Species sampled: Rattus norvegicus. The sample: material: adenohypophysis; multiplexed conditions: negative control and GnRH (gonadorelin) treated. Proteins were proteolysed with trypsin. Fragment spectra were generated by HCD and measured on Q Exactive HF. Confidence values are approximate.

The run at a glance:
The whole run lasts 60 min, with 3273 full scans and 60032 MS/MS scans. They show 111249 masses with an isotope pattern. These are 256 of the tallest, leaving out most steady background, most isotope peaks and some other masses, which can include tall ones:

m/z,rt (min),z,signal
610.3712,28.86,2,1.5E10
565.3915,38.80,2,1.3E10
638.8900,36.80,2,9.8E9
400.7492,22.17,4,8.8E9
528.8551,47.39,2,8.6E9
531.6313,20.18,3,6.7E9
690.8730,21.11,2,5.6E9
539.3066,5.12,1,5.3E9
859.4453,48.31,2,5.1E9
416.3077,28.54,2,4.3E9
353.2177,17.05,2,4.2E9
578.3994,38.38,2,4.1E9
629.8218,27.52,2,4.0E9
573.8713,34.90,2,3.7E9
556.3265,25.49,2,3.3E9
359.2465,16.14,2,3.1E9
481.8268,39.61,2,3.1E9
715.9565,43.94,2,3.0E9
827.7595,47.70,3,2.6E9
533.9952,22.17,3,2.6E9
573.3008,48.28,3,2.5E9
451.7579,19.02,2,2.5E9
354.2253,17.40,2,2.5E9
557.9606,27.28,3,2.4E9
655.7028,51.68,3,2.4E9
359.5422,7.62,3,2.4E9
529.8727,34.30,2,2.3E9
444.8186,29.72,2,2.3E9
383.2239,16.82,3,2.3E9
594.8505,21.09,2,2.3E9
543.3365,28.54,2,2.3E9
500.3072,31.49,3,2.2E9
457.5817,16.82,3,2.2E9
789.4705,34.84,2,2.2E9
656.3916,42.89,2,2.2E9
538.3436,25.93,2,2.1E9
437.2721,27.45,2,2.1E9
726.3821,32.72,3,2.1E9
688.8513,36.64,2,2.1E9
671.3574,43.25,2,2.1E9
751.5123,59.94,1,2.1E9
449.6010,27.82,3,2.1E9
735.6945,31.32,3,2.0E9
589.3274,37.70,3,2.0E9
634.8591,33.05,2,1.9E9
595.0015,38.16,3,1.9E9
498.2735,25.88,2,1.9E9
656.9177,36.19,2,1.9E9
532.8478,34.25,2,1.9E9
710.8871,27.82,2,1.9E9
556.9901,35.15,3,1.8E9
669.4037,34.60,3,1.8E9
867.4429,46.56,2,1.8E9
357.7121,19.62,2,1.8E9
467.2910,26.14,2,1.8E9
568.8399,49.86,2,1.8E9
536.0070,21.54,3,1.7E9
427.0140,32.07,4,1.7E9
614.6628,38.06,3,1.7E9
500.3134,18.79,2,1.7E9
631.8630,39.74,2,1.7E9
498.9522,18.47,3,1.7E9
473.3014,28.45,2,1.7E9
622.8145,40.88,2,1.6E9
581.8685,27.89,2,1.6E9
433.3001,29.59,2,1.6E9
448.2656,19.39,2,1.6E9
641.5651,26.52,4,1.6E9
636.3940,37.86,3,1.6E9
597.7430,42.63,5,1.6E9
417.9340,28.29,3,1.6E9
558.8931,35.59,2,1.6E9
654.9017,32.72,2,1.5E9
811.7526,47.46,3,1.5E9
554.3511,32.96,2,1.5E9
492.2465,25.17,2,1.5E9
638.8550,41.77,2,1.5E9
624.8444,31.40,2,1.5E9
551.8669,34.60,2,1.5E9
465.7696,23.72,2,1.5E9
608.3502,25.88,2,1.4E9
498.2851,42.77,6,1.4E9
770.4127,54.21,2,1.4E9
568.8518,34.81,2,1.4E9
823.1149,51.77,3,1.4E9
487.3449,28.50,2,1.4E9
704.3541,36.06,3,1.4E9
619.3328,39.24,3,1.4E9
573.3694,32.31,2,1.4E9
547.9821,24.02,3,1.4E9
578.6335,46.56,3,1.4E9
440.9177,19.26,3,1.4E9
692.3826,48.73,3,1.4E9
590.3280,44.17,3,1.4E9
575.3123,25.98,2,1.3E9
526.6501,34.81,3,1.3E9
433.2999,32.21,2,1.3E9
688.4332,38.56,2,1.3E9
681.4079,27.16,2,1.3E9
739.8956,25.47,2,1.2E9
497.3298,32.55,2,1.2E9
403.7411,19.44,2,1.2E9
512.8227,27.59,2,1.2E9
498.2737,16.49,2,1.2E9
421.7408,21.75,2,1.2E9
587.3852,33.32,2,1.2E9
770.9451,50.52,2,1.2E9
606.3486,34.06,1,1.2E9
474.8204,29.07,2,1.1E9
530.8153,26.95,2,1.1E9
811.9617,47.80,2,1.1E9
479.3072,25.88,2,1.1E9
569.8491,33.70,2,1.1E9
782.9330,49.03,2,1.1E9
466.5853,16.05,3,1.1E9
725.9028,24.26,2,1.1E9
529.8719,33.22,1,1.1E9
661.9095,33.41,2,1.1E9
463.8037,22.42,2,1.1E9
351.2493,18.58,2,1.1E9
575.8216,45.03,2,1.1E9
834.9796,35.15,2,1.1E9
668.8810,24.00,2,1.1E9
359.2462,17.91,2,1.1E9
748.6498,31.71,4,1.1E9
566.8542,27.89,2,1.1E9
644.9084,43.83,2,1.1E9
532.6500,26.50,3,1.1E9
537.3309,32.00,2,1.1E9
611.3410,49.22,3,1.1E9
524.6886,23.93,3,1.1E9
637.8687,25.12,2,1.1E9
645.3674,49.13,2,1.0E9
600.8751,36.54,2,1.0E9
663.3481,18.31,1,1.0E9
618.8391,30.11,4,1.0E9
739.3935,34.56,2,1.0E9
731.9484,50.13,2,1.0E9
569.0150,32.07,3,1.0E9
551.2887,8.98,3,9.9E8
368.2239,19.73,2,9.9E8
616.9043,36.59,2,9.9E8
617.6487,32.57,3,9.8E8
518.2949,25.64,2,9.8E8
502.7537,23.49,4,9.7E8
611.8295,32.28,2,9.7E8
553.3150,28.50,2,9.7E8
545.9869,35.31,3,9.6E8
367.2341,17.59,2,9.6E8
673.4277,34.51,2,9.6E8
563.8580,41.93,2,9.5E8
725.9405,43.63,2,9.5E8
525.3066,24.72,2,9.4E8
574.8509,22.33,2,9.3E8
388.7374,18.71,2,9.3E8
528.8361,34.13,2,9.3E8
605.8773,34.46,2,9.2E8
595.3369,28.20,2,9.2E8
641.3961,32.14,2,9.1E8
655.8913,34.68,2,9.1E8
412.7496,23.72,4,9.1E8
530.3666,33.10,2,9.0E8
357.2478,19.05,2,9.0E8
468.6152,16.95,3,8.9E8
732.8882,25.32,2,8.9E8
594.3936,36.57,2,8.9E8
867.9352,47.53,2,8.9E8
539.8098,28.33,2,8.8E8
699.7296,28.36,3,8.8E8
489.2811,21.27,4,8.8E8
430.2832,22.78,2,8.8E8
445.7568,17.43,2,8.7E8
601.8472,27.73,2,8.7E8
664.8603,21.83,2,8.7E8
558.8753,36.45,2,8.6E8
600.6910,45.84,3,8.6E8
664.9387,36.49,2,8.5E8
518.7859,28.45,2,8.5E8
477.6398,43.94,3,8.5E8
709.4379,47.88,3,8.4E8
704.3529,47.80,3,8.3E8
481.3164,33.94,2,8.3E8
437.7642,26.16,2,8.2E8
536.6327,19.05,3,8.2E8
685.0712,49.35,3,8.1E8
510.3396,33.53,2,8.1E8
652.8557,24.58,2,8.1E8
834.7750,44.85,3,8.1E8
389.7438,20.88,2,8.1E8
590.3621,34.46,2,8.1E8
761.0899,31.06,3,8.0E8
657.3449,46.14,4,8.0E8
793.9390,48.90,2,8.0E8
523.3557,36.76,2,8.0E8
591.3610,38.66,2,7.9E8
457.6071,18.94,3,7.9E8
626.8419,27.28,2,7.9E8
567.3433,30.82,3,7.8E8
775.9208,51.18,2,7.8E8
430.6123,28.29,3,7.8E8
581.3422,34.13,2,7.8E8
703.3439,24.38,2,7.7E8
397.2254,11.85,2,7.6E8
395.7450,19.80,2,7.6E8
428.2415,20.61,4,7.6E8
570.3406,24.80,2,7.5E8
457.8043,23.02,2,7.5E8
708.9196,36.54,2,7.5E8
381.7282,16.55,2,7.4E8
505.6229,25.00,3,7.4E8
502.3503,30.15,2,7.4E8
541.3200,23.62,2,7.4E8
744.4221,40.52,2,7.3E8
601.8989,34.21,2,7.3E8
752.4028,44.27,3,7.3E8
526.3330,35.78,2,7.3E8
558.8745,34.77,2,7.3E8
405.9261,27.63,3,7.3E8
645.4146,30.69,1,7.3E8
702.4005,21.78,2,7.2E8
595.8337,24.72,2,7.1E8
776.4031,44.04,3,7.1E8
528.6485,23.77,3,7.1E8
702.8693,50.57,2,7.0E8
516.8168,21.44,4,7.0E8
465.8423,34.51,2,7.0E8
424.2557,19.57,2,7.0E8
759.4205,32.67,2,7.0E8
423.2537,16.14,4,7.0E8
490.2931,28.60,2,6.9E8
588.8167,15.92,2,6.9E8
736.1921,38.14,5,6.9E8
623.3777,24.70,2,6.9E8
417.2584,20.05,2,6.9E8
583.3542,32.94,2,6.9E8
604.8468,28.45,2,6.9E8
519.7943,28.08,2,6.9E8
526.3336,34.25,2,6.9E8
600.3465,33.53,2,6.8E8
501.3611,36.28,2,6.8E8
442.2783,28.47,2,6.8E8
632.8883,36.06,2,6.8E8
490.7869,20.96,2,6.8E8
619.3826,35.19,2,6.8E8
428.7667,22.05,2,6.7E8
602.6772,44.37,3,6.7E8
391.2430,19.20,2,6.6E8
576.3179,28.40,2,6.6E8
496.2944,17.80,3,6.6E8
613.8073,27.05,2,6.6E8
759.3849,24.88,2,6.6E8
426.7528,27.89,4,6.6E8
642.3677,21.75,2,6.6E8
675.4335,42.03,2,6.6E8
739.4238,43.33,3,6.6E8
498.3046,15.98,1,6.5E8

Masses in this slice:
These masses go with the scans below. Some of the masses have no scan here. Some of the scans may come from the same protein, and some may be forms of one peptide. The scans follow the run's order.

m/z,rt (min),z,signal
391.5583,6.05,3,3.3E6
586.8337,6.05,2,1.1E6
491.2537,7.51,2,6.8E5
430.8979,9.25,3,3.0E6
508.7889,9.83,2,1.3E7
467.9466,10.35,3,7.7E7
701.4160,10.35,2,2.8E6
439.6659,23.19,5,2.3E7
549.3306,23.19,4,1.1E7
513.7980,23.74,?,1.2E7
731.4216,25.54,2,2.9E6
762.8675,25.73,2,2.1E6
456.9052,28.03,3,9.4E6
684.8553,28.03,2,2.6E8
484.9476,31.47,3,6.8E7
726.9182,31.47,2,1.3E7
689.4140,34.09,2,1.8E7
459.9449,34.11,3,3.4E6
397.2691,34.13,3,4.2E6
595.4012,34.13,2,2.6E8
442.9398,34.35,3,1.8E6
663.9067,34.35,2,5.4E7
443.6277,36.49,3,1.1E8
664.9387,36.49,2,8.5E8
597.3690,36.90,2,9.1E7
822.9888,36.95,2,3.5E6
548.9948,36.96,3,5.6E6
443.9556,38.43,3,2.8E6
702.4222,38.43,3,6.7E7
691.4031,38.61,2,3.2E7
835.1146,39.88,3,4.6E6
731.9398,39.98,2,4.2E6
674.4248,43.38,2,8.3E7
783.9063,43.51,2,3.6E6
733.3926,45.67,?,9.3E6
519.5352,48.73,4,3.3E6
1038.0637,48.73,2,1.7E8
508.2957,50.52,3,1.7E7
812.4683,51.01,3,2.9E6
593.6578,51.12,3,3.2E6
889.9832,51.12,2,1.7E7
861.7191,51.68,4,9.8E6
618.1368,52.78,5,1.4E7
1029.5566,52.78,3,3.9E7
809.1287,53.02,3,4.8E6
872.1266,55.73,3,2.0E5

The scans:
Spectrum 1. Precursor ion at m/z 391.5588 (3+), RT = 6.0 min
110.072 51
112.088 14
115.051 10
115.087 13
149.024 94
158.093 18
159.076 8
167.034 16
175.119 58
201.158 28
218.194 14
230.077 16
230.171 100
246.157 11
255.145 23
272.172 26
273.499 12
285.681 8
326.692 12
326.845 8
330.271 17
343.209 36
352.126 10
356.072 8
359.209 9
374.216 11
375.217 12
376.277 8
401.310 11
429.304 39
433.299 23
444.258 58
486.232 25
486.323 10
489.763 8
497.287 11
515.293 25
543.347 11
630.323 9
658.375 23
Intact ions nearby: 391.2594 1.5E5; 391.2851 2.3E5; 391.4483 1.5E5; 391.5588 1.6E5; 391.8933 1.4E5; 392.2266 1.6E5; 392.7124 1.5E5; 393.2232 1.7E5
Identified fragments: 175.119 y1 +R; 272.172 y2 +P; 343.209 y3 +A; 444.258 y4 +T; 515.293 y5 +A; 630.323 y6 +D; 429.304 b2 +K[TMT6plex]A; 486.323 b3 +G; 543.347 b4 +G; 658.375 b5 +D; 158.093 y1-17; 255.145 y2-17; 497.287 y5-18; 330.271 a1; 401.310 a2; 115.051 int GG; 230.077 int GGD; 112.088 Imm-R-17; 230.171 whole tag
Peptide call: K[TMT6plex]AGGDATAPR (confident, 98%)

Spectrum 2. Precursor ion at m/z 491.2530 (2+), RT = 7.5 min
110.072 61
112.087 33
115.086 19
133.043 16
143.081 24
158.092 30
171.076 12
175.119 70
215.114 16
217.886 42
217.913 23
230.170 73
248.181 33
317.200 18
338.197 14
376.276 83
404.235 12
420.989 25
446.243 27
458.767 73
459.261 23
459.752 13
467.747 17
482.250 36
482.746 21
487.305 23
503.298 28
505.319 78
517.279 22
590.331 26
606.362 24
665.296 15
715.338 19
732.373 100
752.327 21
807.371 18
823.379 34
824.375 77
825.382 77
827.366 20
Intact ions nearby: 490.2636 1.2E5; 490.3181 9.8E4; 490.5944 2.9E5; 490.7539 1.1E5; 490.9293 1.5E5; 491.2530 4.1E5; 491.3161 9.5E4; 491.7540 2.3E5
Identified fragments: 175.119 y1 +R; 665.296 y6; 317.200 b1 +[TMT6plex]-S; 404.235 b2 +S; 503.298 b3 +V; 807.371 b6 +C[Carbamidomethyl]SG; 158.092 y1-17; 215.114 y2-17; 482.250 precursor-18^2+; 482.746 precursor-17^2+; 112.087 Imm-R-17; 133.043 Imm-C(cam); 230.170 whole tag
Peptide call: [TMT6plex]-SSVC[Carbamidomethyl]SGR (fairly confident, 90%)

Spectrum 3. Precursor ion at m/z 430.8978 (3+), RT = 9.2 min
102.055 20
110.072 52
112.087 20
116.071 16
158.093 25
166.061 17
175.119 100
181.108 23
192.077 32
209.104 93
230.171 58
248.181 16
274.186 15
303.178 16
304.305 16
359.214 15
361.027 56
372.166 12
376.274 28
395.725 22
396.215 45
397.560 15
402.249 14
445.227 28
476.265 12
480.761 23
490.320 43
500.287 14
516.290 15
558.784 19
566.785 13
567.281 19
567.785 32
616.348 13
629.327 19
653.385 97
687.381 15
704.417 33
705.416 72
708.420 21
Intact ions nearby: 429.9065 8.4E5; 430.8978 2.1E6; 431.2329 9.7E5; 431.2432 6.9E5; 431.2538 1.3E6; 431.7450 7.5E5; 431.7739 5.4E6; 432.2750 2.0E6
Identified fragments: 175.119 y1 +R; 303.178 y2 +Q; 402.249 y3 +V; 516.290 y4 +N; 445.227 b5^2+; 558.784 b7^2+ +VQ; 158.093 y1-17; 500.287 b2-17; 629.327 b3-17; 102.055 Imm-E; 112.087 Imm-R-17; 230.171 whole tag
Peptide call: [TMT6plex]-MREENVQR (confident, 98%)

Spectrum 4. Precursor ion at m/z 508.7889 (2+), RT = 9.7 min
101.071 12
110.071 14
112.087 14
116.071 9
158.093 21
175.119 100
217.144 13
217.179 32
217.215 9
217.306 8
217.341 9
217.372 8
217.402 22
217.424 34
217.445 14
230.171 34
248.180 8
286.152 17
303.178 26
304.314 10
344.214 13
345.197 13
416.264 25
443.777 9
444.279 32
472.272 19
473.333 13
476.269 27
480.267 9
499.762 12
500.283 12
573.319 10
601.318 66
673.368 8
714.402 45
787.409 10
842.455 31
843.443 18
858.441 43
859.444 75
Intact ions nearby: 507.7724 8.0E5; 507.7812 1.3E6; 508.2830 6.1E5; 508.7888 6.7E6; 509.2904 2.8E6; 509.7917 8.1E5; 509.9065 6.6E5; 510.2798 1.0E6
Identified fragments: 175.119 y1 +R; 303.178 y2 +Q; 416.264 y3 +L; 673.368 y5 +QE; 344.214 b2 +[TMT6plex]-GG; 472.272 b3 +Q; 601.318 b4 +E; 714.402 b5 +L; 842.455 b6 +Q; 158.093 y1-17; 286.152 y2-17; 444.279 a3; 573.319 a4; 500.283 precursor-17^2+; 101.071 Imm-Q; 112.087 Imm-R-17; 230.171 whole tag
Peptide call: [TMT6plex]-GGQELQR (tentative, 60%); alternatively none of these (tentative, 40%)

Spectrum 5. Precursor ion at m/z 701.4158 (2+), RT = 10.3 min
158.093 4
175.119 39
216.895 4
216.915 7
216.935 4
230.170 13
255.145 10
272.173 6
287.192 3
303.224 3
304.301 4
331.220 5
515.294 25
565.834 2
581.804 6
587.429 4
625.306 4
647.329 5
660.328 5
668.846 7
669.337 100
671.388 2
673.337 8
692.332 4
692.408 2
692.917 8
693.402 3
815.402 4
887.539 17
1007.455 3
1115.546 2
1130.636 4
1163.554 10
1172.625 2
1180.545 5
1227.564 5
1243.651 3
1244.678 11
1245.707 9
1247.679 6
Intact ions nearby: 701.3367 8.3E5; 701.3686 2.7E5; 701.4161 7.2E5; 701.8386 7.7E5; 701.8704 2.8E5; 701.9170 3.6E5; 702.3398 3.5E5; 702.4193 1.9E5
Against scan 1, this peptide measures about 229.16 Da heavier. The peaks in common include that scan's y1, y2 and y5. Shifted by that mass: scan 1's b5 to 887.539.
Identified fragments: 175.119 y1 +R; 272.173 y2 +P; 515.294 y5 +ATA; 815.402 y9; 587.429 b1 +[TMT6plex]-K[TMT6plex]; 887.539 b5; 565.834 b8^2+ +ATA; 158.093 y1-17; 255.145 y2-17; 669.337 y7-18; 692.408 precursor-18^2+; 230.170 whole tag
Peptide call: [TMT6plex]-K[TMT6plex]AGGDATAPR (fairly confident, 90%)

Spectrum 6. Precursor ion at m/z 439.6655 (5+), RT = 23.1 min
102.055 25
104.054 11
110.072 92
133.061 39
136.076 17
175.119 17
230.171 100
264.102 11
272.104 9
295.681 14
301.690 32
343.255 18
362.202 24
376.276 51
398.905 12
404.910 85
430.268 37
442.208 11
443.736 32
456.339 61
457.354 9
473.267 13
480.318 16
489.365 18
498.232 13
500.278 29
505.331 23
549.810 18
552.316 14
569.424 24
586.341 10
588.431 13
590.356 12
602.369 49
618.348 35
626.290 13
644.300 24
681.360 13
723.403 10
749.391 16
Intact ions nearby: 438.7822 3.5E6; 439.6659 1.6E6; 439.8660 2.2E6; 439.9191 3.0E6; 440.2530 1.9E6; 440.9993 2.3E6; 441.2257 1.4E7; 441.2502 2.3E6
Identified fragments: 376.276 y1 +K[TMT6plex]; 602.369 y3 +PE; 301.690 y3^2+; 480.318 y4^2+ +K[TMT6plex]; 586.341 b3 +[TMT6plex]-VQE; 723.403 b4 +H; 362.202 b4^2+; 443.736 b5^2+ +Y; 500.278 b6^2+ +L; 549.810 b7^2+ +V; 618.348 b8^2+ +H; 102.055 Imm-E; 110.072 Imm-H; 136.076 Imm-Y; 230.171 whole tag
Peptide call: [TMT6plex]-VQEHYLVHK[TMT6plex]PEK[TMT6plex] (confident, 99%)

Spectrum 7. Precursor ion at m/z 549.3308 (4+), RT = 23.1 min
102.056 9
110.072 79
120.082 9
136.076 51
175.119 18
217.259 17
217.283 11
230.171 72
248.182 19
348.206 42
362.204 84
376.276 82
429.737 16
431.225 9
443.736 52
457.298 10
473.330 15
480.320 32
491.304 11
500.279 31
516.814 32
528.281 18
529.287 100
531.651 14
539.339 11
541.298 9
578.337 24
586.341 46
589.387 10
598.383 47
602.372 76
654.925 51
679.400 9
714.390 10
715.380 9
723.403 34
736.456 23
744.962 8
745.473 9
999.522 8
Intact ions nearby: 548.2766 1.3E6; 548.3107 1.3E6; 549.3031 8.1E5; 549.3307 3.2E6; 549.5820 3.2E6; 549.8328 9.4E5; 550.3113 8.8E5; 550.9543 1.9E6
Same neutral mass as scan 6, at another charge and at about the same time. Shared peaks include scan 6's b3, b4, b4^2+, b5^2+, b6^2+, y1, y3 and y4^2+.
Identified fragments: 376.276 y1 +K[TMT6plex]; 602.372 y3 +PE; 480.320 y4^2+ +K[TMT6plex]; 598.383 y6^2+ +VH; 654.925 y7^2+ +L; 736.456 y8^2+ +Y; 491.304 y8^3+; 457.298 b2 +[TMT6plex]-VQ; 586.341 b3 +E; 723.403 b4 +H; 362.204 b4^2+; 443.736 b5^2+ +Y; 500.279 b6^2+ +L; 531.651 b9^3+ +VHK[TMT6plex]; 541.298 b7-17^2+; 102.056 Imm-E; 110.072 Imm-H; 136.076 Imm-Y; 230.171 whole tag
Peptide call: [TMT6plex]-VQEHYLVHK[TMT6plex]PEK[TMT6plex] (confident, 99%)

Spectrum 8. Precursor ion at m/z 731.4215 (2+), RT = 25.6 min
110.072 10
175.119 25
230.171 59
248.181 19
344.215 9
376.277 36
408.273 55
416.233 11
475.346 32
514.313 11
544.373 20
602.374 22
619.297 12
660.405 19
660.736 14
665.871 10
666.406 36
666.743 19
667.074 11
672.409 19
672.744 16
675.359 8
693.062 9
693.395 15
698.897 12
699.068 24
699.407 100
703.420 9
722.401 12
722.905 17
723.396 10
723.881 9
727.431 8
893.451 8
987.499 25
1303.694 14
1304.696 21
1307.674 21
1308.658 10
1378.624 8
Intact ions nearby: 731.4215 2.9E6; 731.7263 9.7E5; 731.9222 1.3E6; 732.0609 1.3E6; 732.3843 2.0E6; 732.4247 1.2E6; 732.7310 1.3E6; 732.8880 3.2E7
Identified fragments: 376.277 y1 +K[TMT6plex]; 475.346 y2 +V; 344.215 b1 +[TMT6plex]-N; 987.499 b8; 722.401 precursor-18^2+; 722.905 precursor-17^2+; 230.171 whole tag
Peptide call: [TMT6plex]-NAESGAIDVK[TMT6plex] (fairly confident, 90%)

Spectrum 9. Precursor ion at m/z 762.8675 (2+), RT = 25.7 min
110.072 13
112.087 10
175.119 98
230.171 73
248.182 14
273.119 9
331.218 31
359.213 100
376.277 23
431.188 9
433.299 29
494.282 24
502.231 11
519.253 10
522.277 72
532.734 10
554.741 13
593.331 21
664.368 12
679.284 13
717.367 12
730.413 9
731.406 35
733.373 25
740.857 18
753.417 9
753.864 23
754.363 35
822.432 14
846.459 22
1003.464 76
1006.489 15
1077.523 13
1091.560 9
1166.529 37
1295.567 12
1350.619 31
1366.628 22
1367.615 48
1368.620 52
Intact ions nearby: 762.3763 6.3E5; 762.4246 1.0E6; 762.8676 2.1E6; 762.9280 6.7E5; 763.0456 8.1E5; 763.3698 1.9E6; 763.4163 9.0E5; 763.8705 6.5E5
Identified fragments: 175.119 y1 +R; 519.253 y5; 679.284 y6 +C[Carbamidomethyl]; 1003.464 y9 +PNI; 502.231 y9^2+; 1166.529 y10 +Y; 359.213 b1 +[TMT6plex]-E; 522.277 b2 +Y; 733.373 b4 +PN; 846.459 b5 +I; 1006.489 b6 +C[Carbamidomethyl]; 1077.523 b7 +A; 1350.619 b10 +GTD; 273.119 y2-17; 431.188 y4-17; 331.218 a1; 494.282 a2; 753.864 precursor-18^2+; 754.363 precursor-17^2+; 112.087 Imm-R-17; 230.171 whole tag
Peptide call: [TMT6plex]-EYPNIC[Carbamidomethyl]AGTDR (confident, 99%)

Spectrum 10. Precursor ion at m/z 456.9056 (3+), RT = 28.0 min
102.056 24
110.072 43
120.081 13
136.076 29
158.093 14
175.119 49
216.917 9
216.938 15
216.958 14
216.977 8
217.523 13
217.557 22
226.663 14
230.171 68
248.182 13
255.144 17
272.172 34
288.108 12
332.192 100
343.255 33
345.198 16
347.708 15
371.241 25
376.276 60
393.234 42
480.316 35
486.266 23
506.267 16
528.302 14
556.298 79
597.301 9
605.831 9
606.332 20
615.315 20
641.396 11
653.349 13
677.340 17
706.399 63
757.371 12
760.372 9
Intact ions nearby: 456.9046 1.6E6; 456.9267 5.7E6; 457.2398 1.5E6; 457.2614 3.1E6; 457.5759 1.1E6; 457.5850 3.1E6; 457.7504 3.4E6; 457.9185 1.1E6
Identified fragments: 175.119 y1 +R; 272.172 y2 +P; 371.241 y3 +V; 486.266 y4 +D; 615.315 y5 +E; 393.234 b1 +[TMT6plex]-Y; 556.298 b2 +Y; 653.349 b3 +P; 158.093 y1-17; 255.144 y2-17; 597.301 y5-18; 528.302 a2; 102.056 Imm-E; 136.076 Imm-Y; 230.171 whole tag
Peptide call: [TMT6plex]-YYPTEDVPR (confident, 99%)

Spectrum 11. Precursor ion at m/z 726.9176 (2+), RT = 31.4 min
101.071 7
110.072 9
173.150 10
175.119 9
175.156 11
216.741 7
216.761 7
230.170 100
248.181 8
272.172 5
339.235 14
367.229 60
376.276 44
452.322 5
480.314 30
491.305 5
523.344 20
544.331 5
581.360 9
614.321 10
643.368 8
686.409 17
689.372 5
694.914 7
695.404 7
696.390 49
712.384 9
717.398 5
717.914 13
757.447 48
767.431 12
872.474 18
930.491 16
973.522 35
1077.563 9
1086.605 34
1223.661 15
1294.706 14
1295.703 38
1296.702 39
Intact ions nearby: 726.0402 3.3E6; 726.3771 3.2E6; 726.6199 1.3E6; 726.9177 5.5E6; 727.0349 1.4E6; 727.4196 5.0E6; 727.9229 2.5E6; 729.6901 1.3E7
Identified fragments: 376.276 y1 +K[TMT6plex]; 523.344 y2 +F; 686.409 y3 +Y; 757.447 y4 +A; 872.474 y5 +D; 973.522 y6 +T; 1086.605 y7 +L; 367.229 b1 +[TMT6plex]-H; 480.314 b2 +L; 581.360 b3 +T; 696.390 b4 +D; 767.431 b5 +A; 930.491 b6 +Y; 1077.563 b7 +F; 339.235 a1; 452.322 a2; 717.914 precursor-18^2+; 110.072 Imm-H; 230.170 whole tag
Peptide call: [TMT6plex]-HLTDAYFK[TMT6plex] (confident, 99%)

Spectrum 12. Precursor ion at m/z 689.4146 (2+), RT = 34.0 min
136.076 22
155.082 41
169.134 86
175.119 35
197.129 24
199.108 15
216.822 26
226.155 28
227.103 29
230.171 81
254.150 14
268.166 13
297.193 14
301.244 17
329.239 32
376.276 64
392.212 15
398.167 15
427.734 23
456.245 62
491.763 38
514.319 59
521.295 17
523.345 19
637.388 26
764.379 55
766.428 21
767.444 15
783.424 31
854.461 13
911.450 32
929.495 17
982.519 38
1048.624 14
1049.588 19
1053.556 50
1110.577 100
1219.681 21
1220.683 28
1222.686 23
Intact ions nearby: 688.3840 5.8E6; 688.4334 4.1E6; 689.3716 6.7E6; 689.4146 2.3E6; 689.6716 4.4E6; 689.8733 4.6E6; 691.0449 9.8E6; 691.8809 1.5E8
Identified fragments: 376.276 y1 +K[TMT6plex]; 1049.588 y7; 329.239 b1 +[TMT6plex]-V; 301.244 a1; 230.171 whole tag
Peptide call: [TMT6plex]-VSMEVVQK[TMT6plex] (tentative, 50%); alternatively none of these (tentative, 50%)
Probably mixed in: [TMT6plex]-AGYQDM[Oxidation]PEYENFK[TMT6plex] (3+, m/z 689.34): 521.295 b3; 523.345 y2; 637.388 y3; 764.379 b5; 766.428 y4; 929.495 y5

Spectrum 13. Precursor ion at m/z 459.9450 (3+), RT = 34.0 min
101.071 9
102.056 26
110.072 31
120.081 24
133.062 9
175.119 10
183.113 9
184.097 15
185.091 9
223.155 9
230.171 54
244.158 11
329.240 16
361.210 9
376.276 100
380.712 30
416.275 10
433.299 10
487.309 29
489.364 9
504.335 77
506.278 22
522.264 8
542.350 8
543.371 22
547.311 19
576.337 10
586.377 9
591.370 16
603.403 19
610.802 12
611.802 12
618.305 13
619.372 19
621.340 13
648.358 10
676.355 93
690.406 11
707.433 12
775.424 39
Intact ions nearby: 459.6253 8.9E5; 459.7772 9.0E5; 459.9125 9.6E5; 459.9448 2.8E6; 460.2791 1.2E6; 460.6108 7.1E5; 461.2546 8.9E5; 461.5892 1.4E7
Identified fragments: 376.276 y1 +K[TMT6plex]; 504.335 y2 +Q; 603.403 y3 +V; 329.240 b1 +[TMT6plex]-V; 416.275 b2 +S; 547.311 b3 +M; 676.355 b4 +E; 775.424 b5 +V; 487.309 y2-17; 244.158 y2-17^2+; 586.377 y3-17; 648.358 a4; 101.071 Imm-Q; 102.056 Imm-E; 230.171 whole tag
Peptide call: [TMT6plex]-VSMEVVQK[TMT6plex] (confident, 99%)

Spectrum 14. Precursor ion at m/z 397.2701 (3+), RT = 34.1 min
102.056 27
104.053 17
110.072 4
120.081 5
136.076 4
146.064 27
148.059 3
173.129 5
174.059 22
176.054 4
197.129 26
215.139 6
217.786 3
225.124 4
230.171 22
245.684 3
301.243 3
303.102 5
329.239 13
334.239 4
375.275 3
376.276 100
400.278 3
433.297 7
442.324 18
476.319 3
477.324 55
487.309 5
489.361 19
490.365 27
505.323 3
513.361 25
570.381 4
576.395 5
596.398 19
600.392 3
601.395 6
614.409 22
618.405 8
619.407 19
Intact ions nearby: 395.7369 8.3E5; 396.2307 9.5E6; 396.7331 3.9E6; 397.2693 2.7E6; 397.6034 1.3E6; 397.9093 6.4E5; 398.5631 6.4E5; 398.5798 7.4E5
Identified fragments: 376.276 y1 +K[TMT6plex]; 477.324 y2 +T; 576.395 y3 +V; 329.239 b1 +[TMT6plex]-V; 442.324 b2 +L; 513.361 b3 +A; 614.409 b4 +T; 596.398 b4-18; 301.243 a1; 230.171 whole tag
Peptide call: [TMT6plex]-VLATVTK[TMT6plex] (confident, 98%)

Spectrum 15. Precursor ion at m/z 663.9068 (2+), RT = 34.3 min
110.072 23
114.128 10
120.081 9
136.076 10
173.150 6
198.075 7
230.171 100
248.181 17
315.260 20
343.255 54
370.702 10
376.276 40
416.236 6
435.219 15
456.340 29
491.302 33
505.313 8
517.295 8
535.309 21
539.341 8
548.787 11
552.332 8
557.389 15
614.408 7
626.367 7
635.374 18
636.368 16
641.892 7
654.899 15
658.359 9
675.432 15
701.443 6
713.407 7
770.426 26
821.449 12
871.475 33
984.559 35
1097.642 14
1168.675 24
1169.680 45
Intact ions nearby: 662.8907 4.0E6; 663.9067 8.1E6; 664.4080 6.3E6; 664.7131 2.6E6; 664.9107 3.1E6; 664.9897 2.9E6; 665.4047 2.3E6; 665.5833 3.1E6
Identified fragments: 376.276 y1 +K[TMT6plex]; 539.341 y2 +Y; 626.367 y3 +S; 713.407 y4 +S; 770.426 y5 +G; 871.475 y6 +T; 984.559 y7 +L; 343.255 b1 +[TMT6plex]-L; 456.340 b2 +L; 557.389 b3 +T; 614.408 b4 +G; 701.443 b5 +S; 315.260 a1; 654.899 precursor-18^2+; 136.076 Imm-Y; 230.171 whole tag
Peptide call: [TMT6plex]-LLTGSSYK[TMT6plex] (confident, 99%)

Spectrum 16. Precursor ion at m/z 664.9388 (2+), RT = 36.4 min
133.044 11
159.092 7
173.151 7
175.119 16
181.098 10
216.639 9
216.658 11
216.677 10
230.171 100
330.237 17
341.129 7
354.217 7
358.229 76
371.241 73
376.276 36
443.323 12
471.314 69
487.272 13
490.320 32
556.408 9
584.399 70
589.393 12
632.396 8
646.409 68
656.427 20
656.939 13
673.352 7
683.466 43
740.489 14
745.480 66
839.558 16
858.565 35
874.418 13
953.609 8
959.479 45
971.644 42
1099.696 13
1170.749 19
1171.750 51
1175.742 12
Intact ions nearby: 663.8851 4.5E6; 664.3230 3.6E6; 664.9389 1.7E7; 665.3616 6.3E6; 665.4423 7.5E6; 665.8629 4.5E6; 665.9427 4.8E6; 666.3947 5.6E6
Identified fragments: 376.276 y1 +K[TMT6plex]; 490.320 y2 +N; 589.393 y3 +V; 646.409 y4 +G; 745.480 y5 +V; 858.565 y6 +I; 971.644 y7 +L; 358.229 b1 +[TMT6plex]-Q; 471.314 b2 +L; 584.399 b3 +I; 683.466 b4 +V; 740.489 b5 +G; 839.558 b6 +V; 953.609 b7 +N; 330.237 a1; 443.323 a2; 556.408 a3; 656.427 precursor-17^2+; 230.171 whole tag
Peptide call: [TMT6plex]-QLIVGVNK[TMT6plex] (fairly confident, 90%); alternatively [TMT6plex]-QILVGVNK[TMT6plex] (doubtful, 10%)

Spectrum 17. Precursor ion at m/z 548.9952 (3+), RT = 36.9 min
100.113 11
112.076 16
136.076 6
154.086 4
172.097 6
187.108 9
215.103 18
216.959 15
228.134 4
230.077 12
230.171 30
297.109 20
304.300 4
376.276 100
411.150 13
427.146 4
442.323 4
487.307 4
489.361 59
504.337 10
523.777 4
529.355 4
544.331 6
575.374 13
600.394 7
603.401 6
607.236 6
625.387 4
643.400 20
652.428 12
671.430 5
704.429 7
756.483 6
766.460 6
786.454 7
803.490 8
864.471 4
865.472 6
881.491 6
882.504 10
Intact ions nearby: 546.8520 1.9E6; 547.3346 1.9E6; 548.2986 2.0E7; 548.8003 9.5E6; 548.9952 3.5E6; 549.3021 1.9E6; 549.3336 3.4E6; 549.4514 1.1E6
Identified fragments: 376.276 y1 +K[TMT6plex]; 504.337 y2 +Q; 575.374 y3 +A; 544.331 b3 +[TMT6plex]-NLS; 643.400 b4 +V; 756.483 b5 +L; 487.307 y2-17; 625.387 b4-18; 230.171 whole tag
Peptide call: [TMT6plex]-NLSVLNAEAQK[TMT6plex] (confident, 99%)

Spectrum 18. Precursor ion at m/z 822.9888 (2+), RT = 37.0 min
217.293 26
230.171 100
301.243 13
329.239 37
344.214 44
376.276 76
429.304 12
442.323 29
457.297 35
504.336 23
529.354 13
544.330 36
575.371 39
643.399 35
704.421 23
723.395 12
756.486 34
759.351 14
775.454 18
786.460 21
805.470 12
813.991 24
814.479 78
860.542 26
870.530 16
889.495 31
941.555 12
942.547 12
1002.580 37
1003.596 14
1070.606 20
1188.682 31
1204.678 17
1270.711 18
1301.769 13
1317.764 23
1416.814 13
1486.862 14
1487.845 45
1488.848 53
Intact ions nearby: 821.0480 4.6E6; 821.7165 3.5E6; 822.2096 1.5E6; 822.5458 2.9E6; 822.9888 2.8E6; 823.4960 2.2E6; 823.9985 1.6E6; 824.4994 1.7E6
The same neutral mass as scan 17, in a different charge state and at about the same time. Recurring here: scan 17's b3, b4, b5, y1, y2 and y3.
Identified fragments: 376.276 y1 +K[TMT6plex]; 504.336 y2 +Q; 575.371 y3 +A; 704.421 y4 +E; 775.454 y5 +A; 889.495 y6 +N; 1002.580 y7 +L; 1188.682 y9 +SV; 1301.769 y10 +L; 344.214 b1 +[TMT6plex]-N; 457.297 b2 +L; 544.330 b3 +S; 643.399 b4 +V; 756.486 b5 +L; 870.530 b6 +N; 941.555 b7 +A; 1070.606 b8 +E; 429.304 a2; 813.991 precursor-18^2+; 814.479 precursor-17^2+; 230.171 whole tag
Peptide call: [TMT6plex]-NLSVLNAEAQK[TMT6plex] (confident, 99%)

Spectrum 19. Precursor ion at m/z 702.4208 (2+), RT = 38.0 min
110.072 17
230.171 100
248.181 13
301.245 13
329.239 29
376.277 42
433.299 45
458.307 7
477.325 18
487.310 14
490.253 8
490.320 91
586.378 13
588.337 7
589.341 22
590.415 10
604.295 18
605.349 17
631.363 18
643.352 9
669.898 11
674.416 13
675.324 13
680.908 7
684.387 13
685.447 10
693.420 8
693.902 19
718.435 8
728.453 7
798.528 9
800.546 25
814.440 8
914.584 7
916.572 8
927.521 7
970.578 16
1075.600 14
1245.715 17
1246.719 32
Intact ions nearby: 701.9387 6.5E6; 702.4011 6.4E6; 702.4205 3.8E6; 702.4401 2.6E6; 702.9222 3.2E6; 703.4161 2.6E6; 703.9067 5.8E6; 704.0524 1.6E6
Identified fragments: 376.277 y1 +K[TMT6plex]; 477.325 y2 +T; 590.415 y3 +I; 800.546 y5 +PI; 1075.600 y7 +C[Carbamidomethyl]N[Deamidated]; 329.239 b1 +[TMT6plex]-V; 604.295 b3 +C[Carbamidomethyl]N[Deamidated]; 814.440 b5 +PI; 927.521 b6 +I; 301.245 a1; 693.420 precursor-18^2+; 693.902 precursor-17^2+; 230.171 whole tag
Peptide call: [TMT6plex]-VC[Carbamidomethyl]N[Deamidated]PIITK[TMT6plex] (confident, 98%)

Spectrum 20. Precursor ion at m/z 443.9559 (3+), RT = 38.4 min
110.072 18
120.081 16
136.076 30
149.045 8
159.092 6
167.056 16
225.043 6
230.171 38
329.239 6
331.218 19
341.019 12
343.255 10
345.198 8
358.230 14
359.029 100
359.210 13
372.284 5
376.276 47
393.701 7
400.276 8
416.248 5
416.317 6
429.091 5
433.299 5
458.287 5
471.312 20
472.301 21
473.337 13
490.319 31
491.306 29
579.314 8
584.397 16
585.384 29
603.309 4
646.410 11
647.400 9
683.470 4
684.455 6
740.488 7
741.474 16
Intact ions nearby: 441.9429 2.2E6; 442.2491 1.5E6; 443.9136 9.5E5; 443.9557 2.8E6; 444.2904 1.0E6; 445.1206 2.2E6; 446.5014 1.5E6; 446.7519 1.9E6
Against scan 16, the neutral mass is about 0.98 Da heavier. Recurring here: scan 16's b1, b2, b3, b4, b5 and y1. Moved by the same mass: that scan's y2 to 491.306, y4 to 647.400.
Identified fragments: 376.276 y1 +K[TMT6plex]; 491.306 y2 +N[Deamidated]; 647.400 y4 +GV; 358.230 b1 +[TMT6plex]-Q; 471.312 b2 +L; 584.397 b3 +I; 683.470 b4 +V; 740.488 b5 +G; 230.171 whole tag
Peptide call: [TMT6plex]-QLIVGVN[Deamidated]K[TMT6plex] (leaning, 75%); alternatively [TMT6plex]-Q[Deamidated]LIVGVNK[TMT6plex] (doubtful, 10%); alternatively none of these (doubtful, 15%)

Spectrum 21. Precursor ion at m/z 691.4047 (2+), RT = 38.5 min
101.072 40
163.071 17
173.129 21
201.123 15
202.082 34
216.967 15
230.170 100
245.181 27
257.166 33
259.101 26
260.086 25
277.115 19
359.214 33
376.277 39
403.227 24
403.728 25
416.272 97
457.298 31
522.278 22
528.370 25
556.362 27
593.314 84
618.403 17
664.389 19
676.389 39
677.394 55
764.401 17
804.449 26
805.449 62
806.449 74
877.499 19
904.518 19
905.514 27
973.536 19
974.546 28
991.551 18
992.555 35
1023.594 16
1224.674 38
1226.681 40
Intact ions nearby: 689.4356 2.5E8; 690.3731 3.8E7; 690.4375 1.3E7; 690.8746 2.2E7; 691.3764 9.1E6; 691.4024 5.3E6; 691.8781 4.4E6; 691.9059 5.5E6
Identified fragments: 376.277 y1 +K[TMT6plex]; 618.403 y3 +LE; 1023.594 y6 +YLE; 359.214 b1 +[TMT6plex]-E; 522.278 b2 +Y; 764.401 b4 +LE; 230.170 whole tag
Peptide call: [TMT6plex]-EYLELEK[TMT6plex] (fairly confident, 90%)

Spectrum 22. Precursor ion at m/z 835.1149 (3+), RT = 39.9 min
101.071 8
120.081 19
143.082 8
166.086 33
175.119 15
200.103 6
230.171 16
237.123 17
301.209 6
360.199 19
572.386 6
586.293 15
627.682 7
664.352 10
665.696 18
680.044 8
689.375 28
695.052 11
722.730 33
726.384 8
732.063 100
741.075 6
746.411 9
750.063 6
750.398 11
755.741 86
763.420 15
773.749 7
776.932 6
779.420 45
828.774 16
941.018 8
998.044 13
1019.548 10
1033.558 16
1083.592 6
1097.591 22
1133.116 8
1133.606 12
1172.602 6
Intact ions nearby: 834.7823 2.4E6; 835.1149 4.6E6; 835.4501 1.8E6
Identified fragments: nothing assigned
Peptide call: none found

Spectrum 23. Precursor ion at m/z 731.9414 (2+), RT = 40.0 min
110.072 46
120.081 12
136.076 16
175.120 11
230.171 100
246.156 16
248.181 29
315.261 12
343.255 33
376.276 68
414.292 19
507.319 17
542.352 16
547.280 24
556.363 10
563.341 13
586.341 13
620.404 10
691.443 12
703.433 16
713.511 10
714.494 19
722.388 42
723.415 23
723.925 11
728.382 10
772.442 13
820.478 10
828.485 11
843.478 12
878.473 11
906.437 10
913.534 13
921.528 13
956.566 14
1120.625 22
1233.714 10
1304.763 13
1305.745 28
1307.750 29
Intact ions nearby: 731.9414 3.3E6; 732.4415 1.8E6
Identified fragments: 376.276 y1 +K[TMT6plex]; 507.319 y2 +M; 620.404 y3 +L; 691.443 y4 +A; 820.478 y5 +E; 921.528 y6 +T; 1120.625 y8 +AQ; 343.255 b1 +[TMT6plex]-L; 414.292 b2 +A; 542.352 b3 +Q; 772.442 b5 +TE; 843.478 b6 +A; 956.566 b7 +L; 315.261 a1; 230.171 whole tag
Peptide call: [TMT6plex]-LAQTEALMK[TMT6plex] (confident, 99%)

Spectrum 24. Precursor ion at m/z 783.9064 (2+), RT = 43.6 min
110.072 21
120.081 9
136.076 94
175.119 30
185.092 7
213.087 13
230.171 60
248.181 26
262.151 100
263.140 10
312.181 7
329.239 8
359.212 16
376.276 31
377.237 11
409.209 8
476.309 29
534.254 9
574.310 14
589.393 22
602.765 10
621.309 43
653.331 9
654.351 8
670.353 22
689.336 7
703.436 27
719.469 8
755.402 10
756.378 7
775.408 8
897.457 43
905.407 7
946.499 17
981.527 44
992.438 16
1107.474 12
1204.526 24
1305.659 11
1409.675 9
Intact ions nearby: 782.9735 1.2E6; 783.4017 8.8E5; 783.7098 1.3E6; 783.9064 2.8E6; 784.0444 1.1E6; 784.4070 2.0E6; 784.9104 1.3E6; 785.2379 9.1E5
Identified fragments: 175.119 y1 +R; 262.151 y2 +S; 670.353 y6; 946.499 y8 +YL; 359.212 b1 +[TMT6plex]-E; 621.309 b3 +FD; 897.457 b5 +YL; 1305.659 b9; 653.331 y6-17; 409.209 int PPVD; 120.081 Imm-F; 136.076 Imm-Y; 230.171 whole tag
Peptide call: [TMT6plex]-EFDYLPPVDSR (confident, 99%)

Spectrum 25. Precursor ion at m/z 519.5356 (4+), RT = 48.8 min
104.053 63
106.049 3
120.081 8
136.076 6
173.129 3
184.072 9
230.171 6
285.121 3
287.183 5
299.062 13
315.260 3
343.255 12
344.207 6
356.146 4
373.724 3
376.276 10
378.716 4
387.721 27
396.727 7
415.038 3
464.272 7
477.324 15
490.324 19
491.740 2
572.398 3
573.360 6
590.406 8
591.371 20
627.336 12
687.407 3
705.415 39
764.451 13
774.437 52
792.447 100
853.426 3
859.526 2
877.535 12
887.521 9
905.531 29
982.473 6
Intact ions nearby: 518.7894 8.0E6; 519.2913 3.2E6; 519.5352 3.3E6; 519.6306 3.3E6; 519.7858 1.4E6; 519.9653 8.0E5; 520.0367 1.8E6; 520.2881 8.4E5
Identified fragments: 376.276 y1 +K[TMT6plex]; 477.324 y2 +T; 590.406 y3 +L; 464.272 b2 +[TMT6plex]-SF; 627.336 b3 +Y; 853.426 b5 +PE; 982.473 b6 +E; 572.398 y3-18; 356.146 int PEE; 104.053 Imm-M; 120.081 Imm-F; 136.076 Imm-Y; 230.171 whole tag
Peptide call: [TMT6plex]-SFYPEEVSSMVLTK[TMT6plex] (confident, 99%)

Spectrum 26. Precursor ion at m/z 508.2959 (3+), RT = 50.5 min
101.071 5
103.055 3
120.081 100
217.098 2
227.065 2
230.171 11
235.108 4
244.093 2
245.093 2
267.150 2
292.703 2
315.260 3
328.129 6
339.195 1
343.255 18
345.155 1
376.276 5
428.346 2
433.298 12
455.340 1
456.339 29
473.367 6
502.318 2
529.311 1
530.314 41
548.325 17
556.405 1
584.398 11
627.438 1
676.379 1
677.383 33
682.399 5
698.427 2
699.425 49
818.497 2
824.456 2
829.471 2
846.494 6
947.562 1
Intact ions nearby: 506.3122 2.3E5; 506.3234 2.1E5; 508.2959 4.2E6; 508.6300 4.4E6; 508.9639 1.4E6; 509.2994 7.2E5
Identified fragments: 376.276 y1 +K[TMT6plex]; 433.298 y2 +G; 530.314 y3 +N[Ammonia-loss]; 677.383 y4 +F; 339.195 y4^2+; 824.456 y5 +F; 343.255 b1 +[TMT6plex]-L; 456.339 b2 +L; 584.398 b3 +Q; 699.425 b4 +D; 846.494 b5 +F; 682.399 b4-17; 829.471 b5-17; 315.260 a1; 428.346 a2; 556.405 a3; 818.497 a5; 217.098 int FN[Ammonia-loss]-28; 244.093 int QD; 245.093 int FN[Ammonia-loss]; 101.071 Imm-Q; 120.081 Imm-F; 230.171 whole tag
Peptide call: [TMT6plex]-LLQDFFN[Ammonia-loss]GK[TMT6plex] (leaning, 75%); alternatively none of these (doubtful, 25%)

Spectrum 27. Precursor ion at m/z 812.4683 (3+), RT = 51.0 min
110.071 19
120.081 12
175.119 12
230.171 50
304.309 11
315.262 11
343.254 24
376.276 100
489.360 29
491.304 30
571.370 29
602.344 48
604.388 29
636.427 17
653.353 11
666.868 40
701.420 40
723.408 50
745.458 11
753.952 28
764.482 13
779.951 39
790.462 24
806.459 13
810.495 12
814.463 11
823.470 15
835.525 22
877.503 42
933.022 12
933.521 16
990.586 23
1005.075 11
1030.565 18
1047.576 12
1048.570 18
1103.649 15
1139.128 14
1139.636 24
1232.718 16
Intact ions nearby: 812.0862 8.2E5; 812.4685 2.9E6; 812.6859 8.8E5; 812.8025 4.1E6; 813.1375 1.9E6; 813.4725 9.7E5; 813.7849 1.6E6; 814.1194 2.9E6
Identified fragments: 376.276 y1 +K[TMT6plex]; 491.304 y2 +D; 604.388 y3 +L; 790.462 y4 +W; 877.503 y5 +S; 990.586 y6 +I; 1232.718 y8 +EI; 933.022 y11^2+ +K[TMT6plex]C[Carbamidomethyl]N[Deamidated]; 343.254 b1 +[TMT6plex]-I; 571.370 b3 +LD; 602.344 b6^2+ +K[TMT6plex]C[Carbamidomethyl]N[Deamidated]; 666.868 b7^2+ +E; 723.408 b8^2+ +I; 779.951 b9^2+ +I; 823.470 b10^2+ +S; 1030.565 b13^2+ +WLD; 814.463 b10-18^2+; 315.262 a1; 806.459 precursor-18^3+; 230.171 whole tag; 933.521 y11^2+ iso1
Peptide call: [TMT6plex]-ILDK[TMT6plex]C[Carbamidomethyl]N[Deamidated]EIISWLDK[TMT6plex] (confident, 99%)

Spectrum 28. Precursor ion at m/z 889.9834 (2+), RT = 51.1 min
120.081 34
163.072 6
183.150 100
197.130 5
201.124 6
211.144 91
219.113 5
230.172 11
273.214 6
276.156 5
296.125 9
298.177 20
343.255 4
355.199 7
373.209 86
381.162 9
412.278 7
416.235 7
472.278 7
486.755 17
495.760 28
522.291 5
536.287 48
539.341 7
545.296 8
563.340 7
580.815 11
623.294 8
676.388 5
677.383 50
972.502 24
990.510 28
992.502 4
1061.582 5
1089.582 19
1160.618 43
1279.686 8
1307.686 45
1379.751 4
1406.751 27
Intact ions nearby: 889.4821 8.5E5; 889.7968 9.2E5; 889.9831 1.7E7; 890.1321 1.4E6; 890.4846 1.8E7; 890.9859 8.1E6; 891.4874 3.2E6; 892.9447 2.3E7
Identified fragments: 163.072 y2 +SG; 276.156 y3 +I; 373.209 y4 +P; 472.278 y5 +V; 343.255 b1 +[TMT6plex]-I; 563.340 b3 +GY; 677.383 b4 +N; 990.510 b7 +PDT; 1089.582 b8 +V; 1160.618 b9 +A; 1307.686 b10 +F; 1406.751 b11 +V; 355.199 y4-18; 972.502 b7-18; 1061.582 a8; 1279.686 a10; 183.150 int PI-28; 197.130 int VP; 201.124 int TV; 211.144 int PI; 219.113 int AF; 298.177 int PIS; 120.081 Imm-F; 230.172 whole tag
Peptide call: [TMT6plex]-IGYNPDTVAFVPISG (confident, 99%)

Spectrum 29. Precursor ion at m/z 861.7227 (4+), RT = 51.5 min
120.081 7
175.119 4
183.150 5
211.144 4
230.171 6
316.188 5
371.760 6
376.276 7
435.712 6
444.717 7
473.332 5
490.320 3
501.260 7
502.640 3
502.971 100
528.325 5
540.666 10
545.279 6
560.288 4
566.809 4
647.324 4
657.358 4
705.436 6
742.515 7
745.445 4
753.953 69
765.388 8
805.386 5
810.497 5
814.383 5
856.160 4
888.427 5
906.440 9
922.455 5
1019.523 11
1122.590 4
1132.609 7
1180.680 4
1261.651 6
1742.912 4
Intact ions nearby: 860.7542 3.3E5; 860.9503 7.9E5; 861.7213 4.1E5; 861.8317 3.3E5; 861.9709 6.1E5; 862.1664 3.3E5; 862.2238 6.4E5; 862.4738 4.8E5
Identified fragments: 175.119 y1 +R; 742.515 y4 +K[TMT6plex]PL; 371.760 y4^2+; 528.325 y7^2+ +PTD; 753.953 y11^2+; 502.971 y11^3+; 810.497 y12^2+ +L; 540.666 y12^3+; 560.288 b4; 647.324 b5 +S; 805.386 b7 +GT; 906.440 b8 +T; 1019.523 b9 +L; 1132.609 b10 +L; 1261.651 b11 +E; 745.445 y11-17^2+; 888.427 b8-18; 183.150 int LP-28; 211.144 int LP; 316.188 int TTL; 230.171 whole tag
Peptide call: [TMT6plex]-DGSASGTTLLEALDC[Trioxidation]ILPPTRPTDK[TMT6plex]PLR (doubtful, 35%); alternatively none of these (leaning, 65%)

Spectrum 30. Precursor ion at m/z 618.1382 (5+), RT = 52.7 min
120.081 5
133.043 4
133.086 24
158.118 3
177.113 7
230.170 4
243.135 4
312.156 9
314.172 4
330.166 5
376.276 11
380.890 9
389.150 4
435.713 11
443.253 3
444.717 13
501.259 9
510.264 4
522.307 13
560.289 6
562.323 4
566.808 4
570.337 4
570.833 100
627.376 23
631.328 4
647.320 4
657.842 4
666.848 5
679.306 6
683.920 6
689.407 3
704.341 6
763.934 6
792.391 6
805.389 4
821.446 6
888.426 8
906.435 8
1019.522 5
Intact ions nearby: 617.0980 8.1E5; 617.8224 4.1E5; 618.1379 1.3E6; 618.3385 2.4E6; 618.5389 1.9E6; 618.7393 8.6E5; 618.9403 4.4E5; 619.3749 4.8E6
Identified fragments: 376.276 y1 +K[TMT6plex]; 689.407 y4 +PTD; 522.307 y7^2+ +PTR; 570.833 y8^2+ +P; 380.890 y8^3+; 627.376 y9^2+ +L; 683.920 y10^2+ +I; 763.934 y11^2+ +C[Carbamidomethyl]; 821.446 y12^2+ +D; 560.289 b4; 647.320 b5 +S; 704.341 b6 +G; 805.389 b7 +T; 906.435 b8 +T; 1019.522 b9 +L; 562.323 y8-17^2+; 888.426 b8-18; 243.135 int LE; 314.172 int LEA; 389.150 int LDC[Carbamidomethyl]; 133.043 Imm-C(cam); 230.170 whole tag
Peptide call: [TMT6plex]-DGSASGTTLLEALDC[Carbamidomethyl]ILPPTRPTDK[TMT6plex] (confident, 99%)

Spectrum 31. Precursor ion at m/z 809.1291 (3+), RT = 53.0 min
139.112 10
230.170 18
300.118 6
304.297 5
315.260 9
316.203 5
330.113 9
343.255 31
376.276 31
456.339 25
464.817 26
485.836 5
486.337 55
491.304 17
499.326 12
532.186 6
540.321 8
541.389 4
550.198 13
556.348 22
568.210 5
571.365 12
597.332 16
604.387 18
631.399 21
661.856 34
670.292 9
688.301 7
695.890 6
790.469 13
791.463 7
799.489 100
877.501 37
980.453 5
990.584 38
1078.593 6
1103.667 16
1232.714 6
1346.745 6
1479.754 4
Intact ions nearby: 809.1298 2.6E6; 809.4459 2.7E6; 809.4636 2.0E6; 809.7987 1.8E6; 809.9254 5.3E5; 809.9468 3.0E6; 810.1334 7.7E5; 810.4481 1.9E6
Compared with scan 27, the neutral mass is about 10.02 Da lighter. The peaks in common include that scan's b3, y1, y2, y3, y4, y5, y6 and y8. Shifted by that mass, divided by the ion's charge: scan 27's b6^2+ to 597.332, b7^2+ to 661.856.
Identified fragments: 376.276 y1 +K[TMT6plex]; 491.304 y2 +D; 604.387 y3 +L; 790.469 y4 +W; 877.501 y5 +S; 990.584 y6 +I; 1103.667 y7 +I; 1232.714 y8 +E; 1346.745 y9 +N; 343.255 b1 +[TMT6plex]-I; 456.339 b2 +L; 571.365 b3 +D; 464.817 b4^2+ +K[TMT6plex]; 597.332 b6^2+ +C[Trioxidation]N; 661.856 b7^2+ +E; 315.260 a1; 230.170 whole tag
Peptide call: [TMT6plex]-ILDK[TMT6plex]C[Trioxidation]NEIISWLDK[TMT6plex] (fairly confident, 90%)

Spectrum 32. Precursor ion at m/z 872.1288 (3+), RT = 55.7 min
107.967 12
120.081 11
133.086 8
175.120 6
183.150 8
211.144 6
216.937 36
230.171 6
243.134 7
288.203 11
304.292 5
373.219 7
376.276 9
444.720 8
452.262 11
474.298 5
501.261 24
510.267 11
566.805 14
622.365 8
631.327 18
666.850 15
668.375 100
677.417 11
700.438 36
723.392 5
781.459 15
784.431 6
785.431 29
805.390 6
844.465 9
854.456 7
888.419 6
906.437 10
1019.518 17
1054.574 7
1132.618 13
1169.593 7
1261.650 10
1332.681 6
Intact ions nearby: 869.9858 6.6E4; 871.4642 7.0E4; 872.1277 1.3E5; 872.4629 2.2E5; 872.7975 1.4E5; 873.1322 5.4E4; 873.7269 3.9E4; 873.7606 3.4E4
Against scan 30, this peptide measures about 472.29 Da lighter. Shared peaks include that scan's b7, b8 and b9.
Identified fragments: 373.219 y3 +RPT; 668.375 y6 +PPT; 781.459 y7 +L; 1054.574 y9 +C[Carbamidomethyl]I; 1169.593 y10 +D; 805.390 b7; 906.437 b8 +T; 1019.518 b9 +L; 1261.650 b11 +LE; 1332.681 b12 +A; 888.419 b8-18; 452.262 int PPTR; 230.171 whole tag
Peptide call: [TMT6plex]-DGSASGTTLLEALDC[Carbamidomethyl]ILPPTRPT (confident, 99%)

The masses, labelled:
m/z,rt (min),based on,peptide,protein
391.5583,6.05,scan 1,K[TMT6plex]AGGDATAPR,Rpl6
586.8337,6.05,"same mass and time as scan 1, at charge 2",K[TMT6plex]AGGDATAPR,Rpl6
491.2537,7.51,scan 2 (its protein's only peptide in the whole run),[TMT6plex]-SSVC[Carbamidomethyl]SGR,Tdrd5 (rests on one peptide)
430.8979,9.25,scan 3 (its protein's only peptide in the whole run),[TMT6plex]-MREENVQR,Bex1 (or a close relative) (rests on one peptide)
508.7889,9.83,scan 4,[TMT6plex]-GGQELQR (uncertain),"Golm1, if the peptide is right"
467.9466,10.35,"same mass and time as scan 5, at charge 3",[TMT6plex]-K[TMT6plex]AGGDATAPR,Rpl6
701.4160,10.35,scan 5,[TMT6plex]-K[TMT6plex]AGGDATAPR,Rpl6
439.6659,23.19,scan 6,[TMT6plex]-VQEHYLVHK[TMT6plex]PEK[TMT6plex],Cryzl1
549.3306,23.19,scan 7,[TMT6plex]-VQEHYLVHK[TMT6plex]PEK[TMT6plex],Cryzl1
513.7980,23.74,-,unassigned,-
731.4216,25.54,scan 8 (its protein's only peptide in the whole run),[TMT6plex]-NAESGAIDVK[TMT6plex],C9orf72 (rests on one peptide)
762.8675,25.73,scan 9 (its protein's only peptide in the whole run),[TMT6plex]-EYPNIC[Carbamidomethyl]AGTDR,Upp1 (rests on one peptide)
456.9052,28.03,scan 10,[TMT6plex]-YYPTEDVPR,Rpl6
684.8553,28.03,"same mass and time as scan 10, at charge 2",[TMT6plex]-YYPTEDVPR,Rpl6
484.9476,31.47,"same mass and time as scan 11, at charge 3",[TMT6plex]-HLTDAYFK[TMT6plex],Rpl6
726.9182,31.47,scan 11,[TMT6plex]-HLTDAYFK[TMT6plex],Rpl6
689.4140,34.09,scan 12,[TMT6plex]-VSMEVVQK[TMT6plex] (only a guess),"Cryzl1, if the peptide is right"
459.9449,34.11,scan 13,[TMT6plex]-VSMEVVQK[TMT6plex],Cryzl1
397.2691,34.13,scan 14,[TMT6plex]-VLATVTK[TMT6plex],Rpl6
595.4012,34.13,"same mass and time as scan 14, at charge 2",[TMT6plex]-VLATVTK[TMT6plex],Rpl6
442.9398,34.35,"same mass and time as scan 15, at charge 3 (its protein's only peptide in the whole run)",[TMT6plex]-LLTGSSYK[TMT6plex],Cnrip1 (rests on one peptide)
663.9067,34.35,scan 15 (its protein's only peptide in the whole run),[TMT6plex]-LLTGSSYK[TMT6plex],Cnrip1 (rests on one peptide)
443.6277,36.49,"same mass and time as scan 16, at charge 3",[TMT6plex]-QLIVGVNK[TMT6plex],Eef1a1 (or a close relative)
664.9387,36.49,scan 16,[TMT6plex]-QLIVGVNK[TMT6plex],Eef1a1 (or a close relative)
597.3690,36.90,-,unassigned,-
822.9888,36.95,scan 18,[TMT6plex]-NLSVLNAEAQK[TMT6plex],Golm1
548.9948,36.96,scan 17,[TMT6plex]-NLSVLNAEAQK[TMT6plex],Golm1
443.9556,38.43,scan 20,[TMT6plex]-QLIVGVN[Deamidated]K[TMT6plex] (site uncertain),Eef1a1 (or a close relative)
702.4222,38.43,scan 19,[TMT6plex]-VC[Carbamidomethyl]N[Deamidated]PIITK[TMT6plex],Hspa8
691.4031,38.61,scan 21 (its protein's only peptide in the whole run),[TMT6plex]-EYLELEK[TMT6plex],Hexim1 (rests on one peptide)
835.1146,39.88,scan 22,unassigned,-
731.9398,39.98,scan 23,[TMT6plex]-LAQTEALMK[TMT6plex],Gpi
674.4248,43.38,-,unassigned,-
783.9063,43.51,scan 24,[TMT6plex]-EFDYLPPVDSR,Usp24
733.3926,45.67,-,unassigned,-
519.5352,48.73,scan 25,[TMT6plex]-SFYPEEVSSMVLTK[TMT6plex],Hspa8
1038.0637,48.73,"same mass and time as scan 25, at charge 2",[TMT6plex]-SFYPEEVSSMVLTK[TMT6plex],Hspa8
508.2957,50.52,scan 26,[TMT6plex]-LLQDFFN[Ammonia-loss]GK[TMT6plex] (uncertain),"Hspa8 (or a close relative), if the peptide is right"
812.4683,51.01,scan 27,[TMT6plex]-ILDK[TMT6plex]C[Carbamidomethyl]N[Deamidated]EIISWLDK[TMT6plex],Hspa8
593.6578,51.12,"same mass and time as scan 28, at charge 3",[TMT6plex]-IGYNPDTVAFVPISG,Eef1a1
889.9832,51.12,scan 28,[TMT6plex]-IGYNPDTVAFVPISG,Eef1a1
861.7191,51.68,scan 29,[TMT6plex]-DGSASGTTLLEALDC[Trioxidation]ILPPTRPTDK[TMT6plex]PLR (only a guess),"Eef1a1, if the peptide is right"
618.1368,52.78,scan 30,[TMT6plex]-DGSASGTTLLEALDC[Carbamidomethyl]ILPPTRPTDK[TMT6plex],Eef1a1
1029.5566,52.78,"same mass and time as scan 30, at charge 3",[TMT6plex]-DGSASGTTLLEALDC[Carbamidomethyl]ILPPTRPTDK[TMT6plex],Eef1a1
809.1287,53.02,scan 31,[TMT6plex]-ILDK[TMT6plex]C[Trioxidation]NEIISWLDK[TMT6plex],Hspa8
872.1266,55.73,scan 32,[TMT6plex]-DGSASGTTLLEALDC[Carbamidomethyl]ILPPTRPT,Eef1a1

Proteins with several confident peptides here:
- Scans 1, 5, 10, 11 and 14: 4 peptides of Large ribosomal subunit protein eL6 (Rpl6, P21533). These scans cover residues 20-29, 98-104, 125-133 and 221-228 of its 298 residues.
- Scans 6, 7 and 13: 2 peptides of Crystallin zeta like 1 (Cryzl1, Q5XI39). These scans cover residues 105-116 and 330-337 of its 348 residues. Scan 12 may belong here too.
- Scans 16, 20, 28, 30 and 32: 4 peptides of Elongation factor 1-alpha 1 (Eef1a1, P62630). These scans cover residues 147-154, 181-195 and 220-244 of its 462 residues. 1 of the peptides could also come from a close relative. Scan 29 may belong here too.
- Scans 19, 25, 27 and 31: 3 peptides of Heat shock cognate 71 kDa protein (Hspa8, P63018). These scans cover residues 113-126, 570-583 and 602-609 of its 646 residues. Scan 26 may belong here too.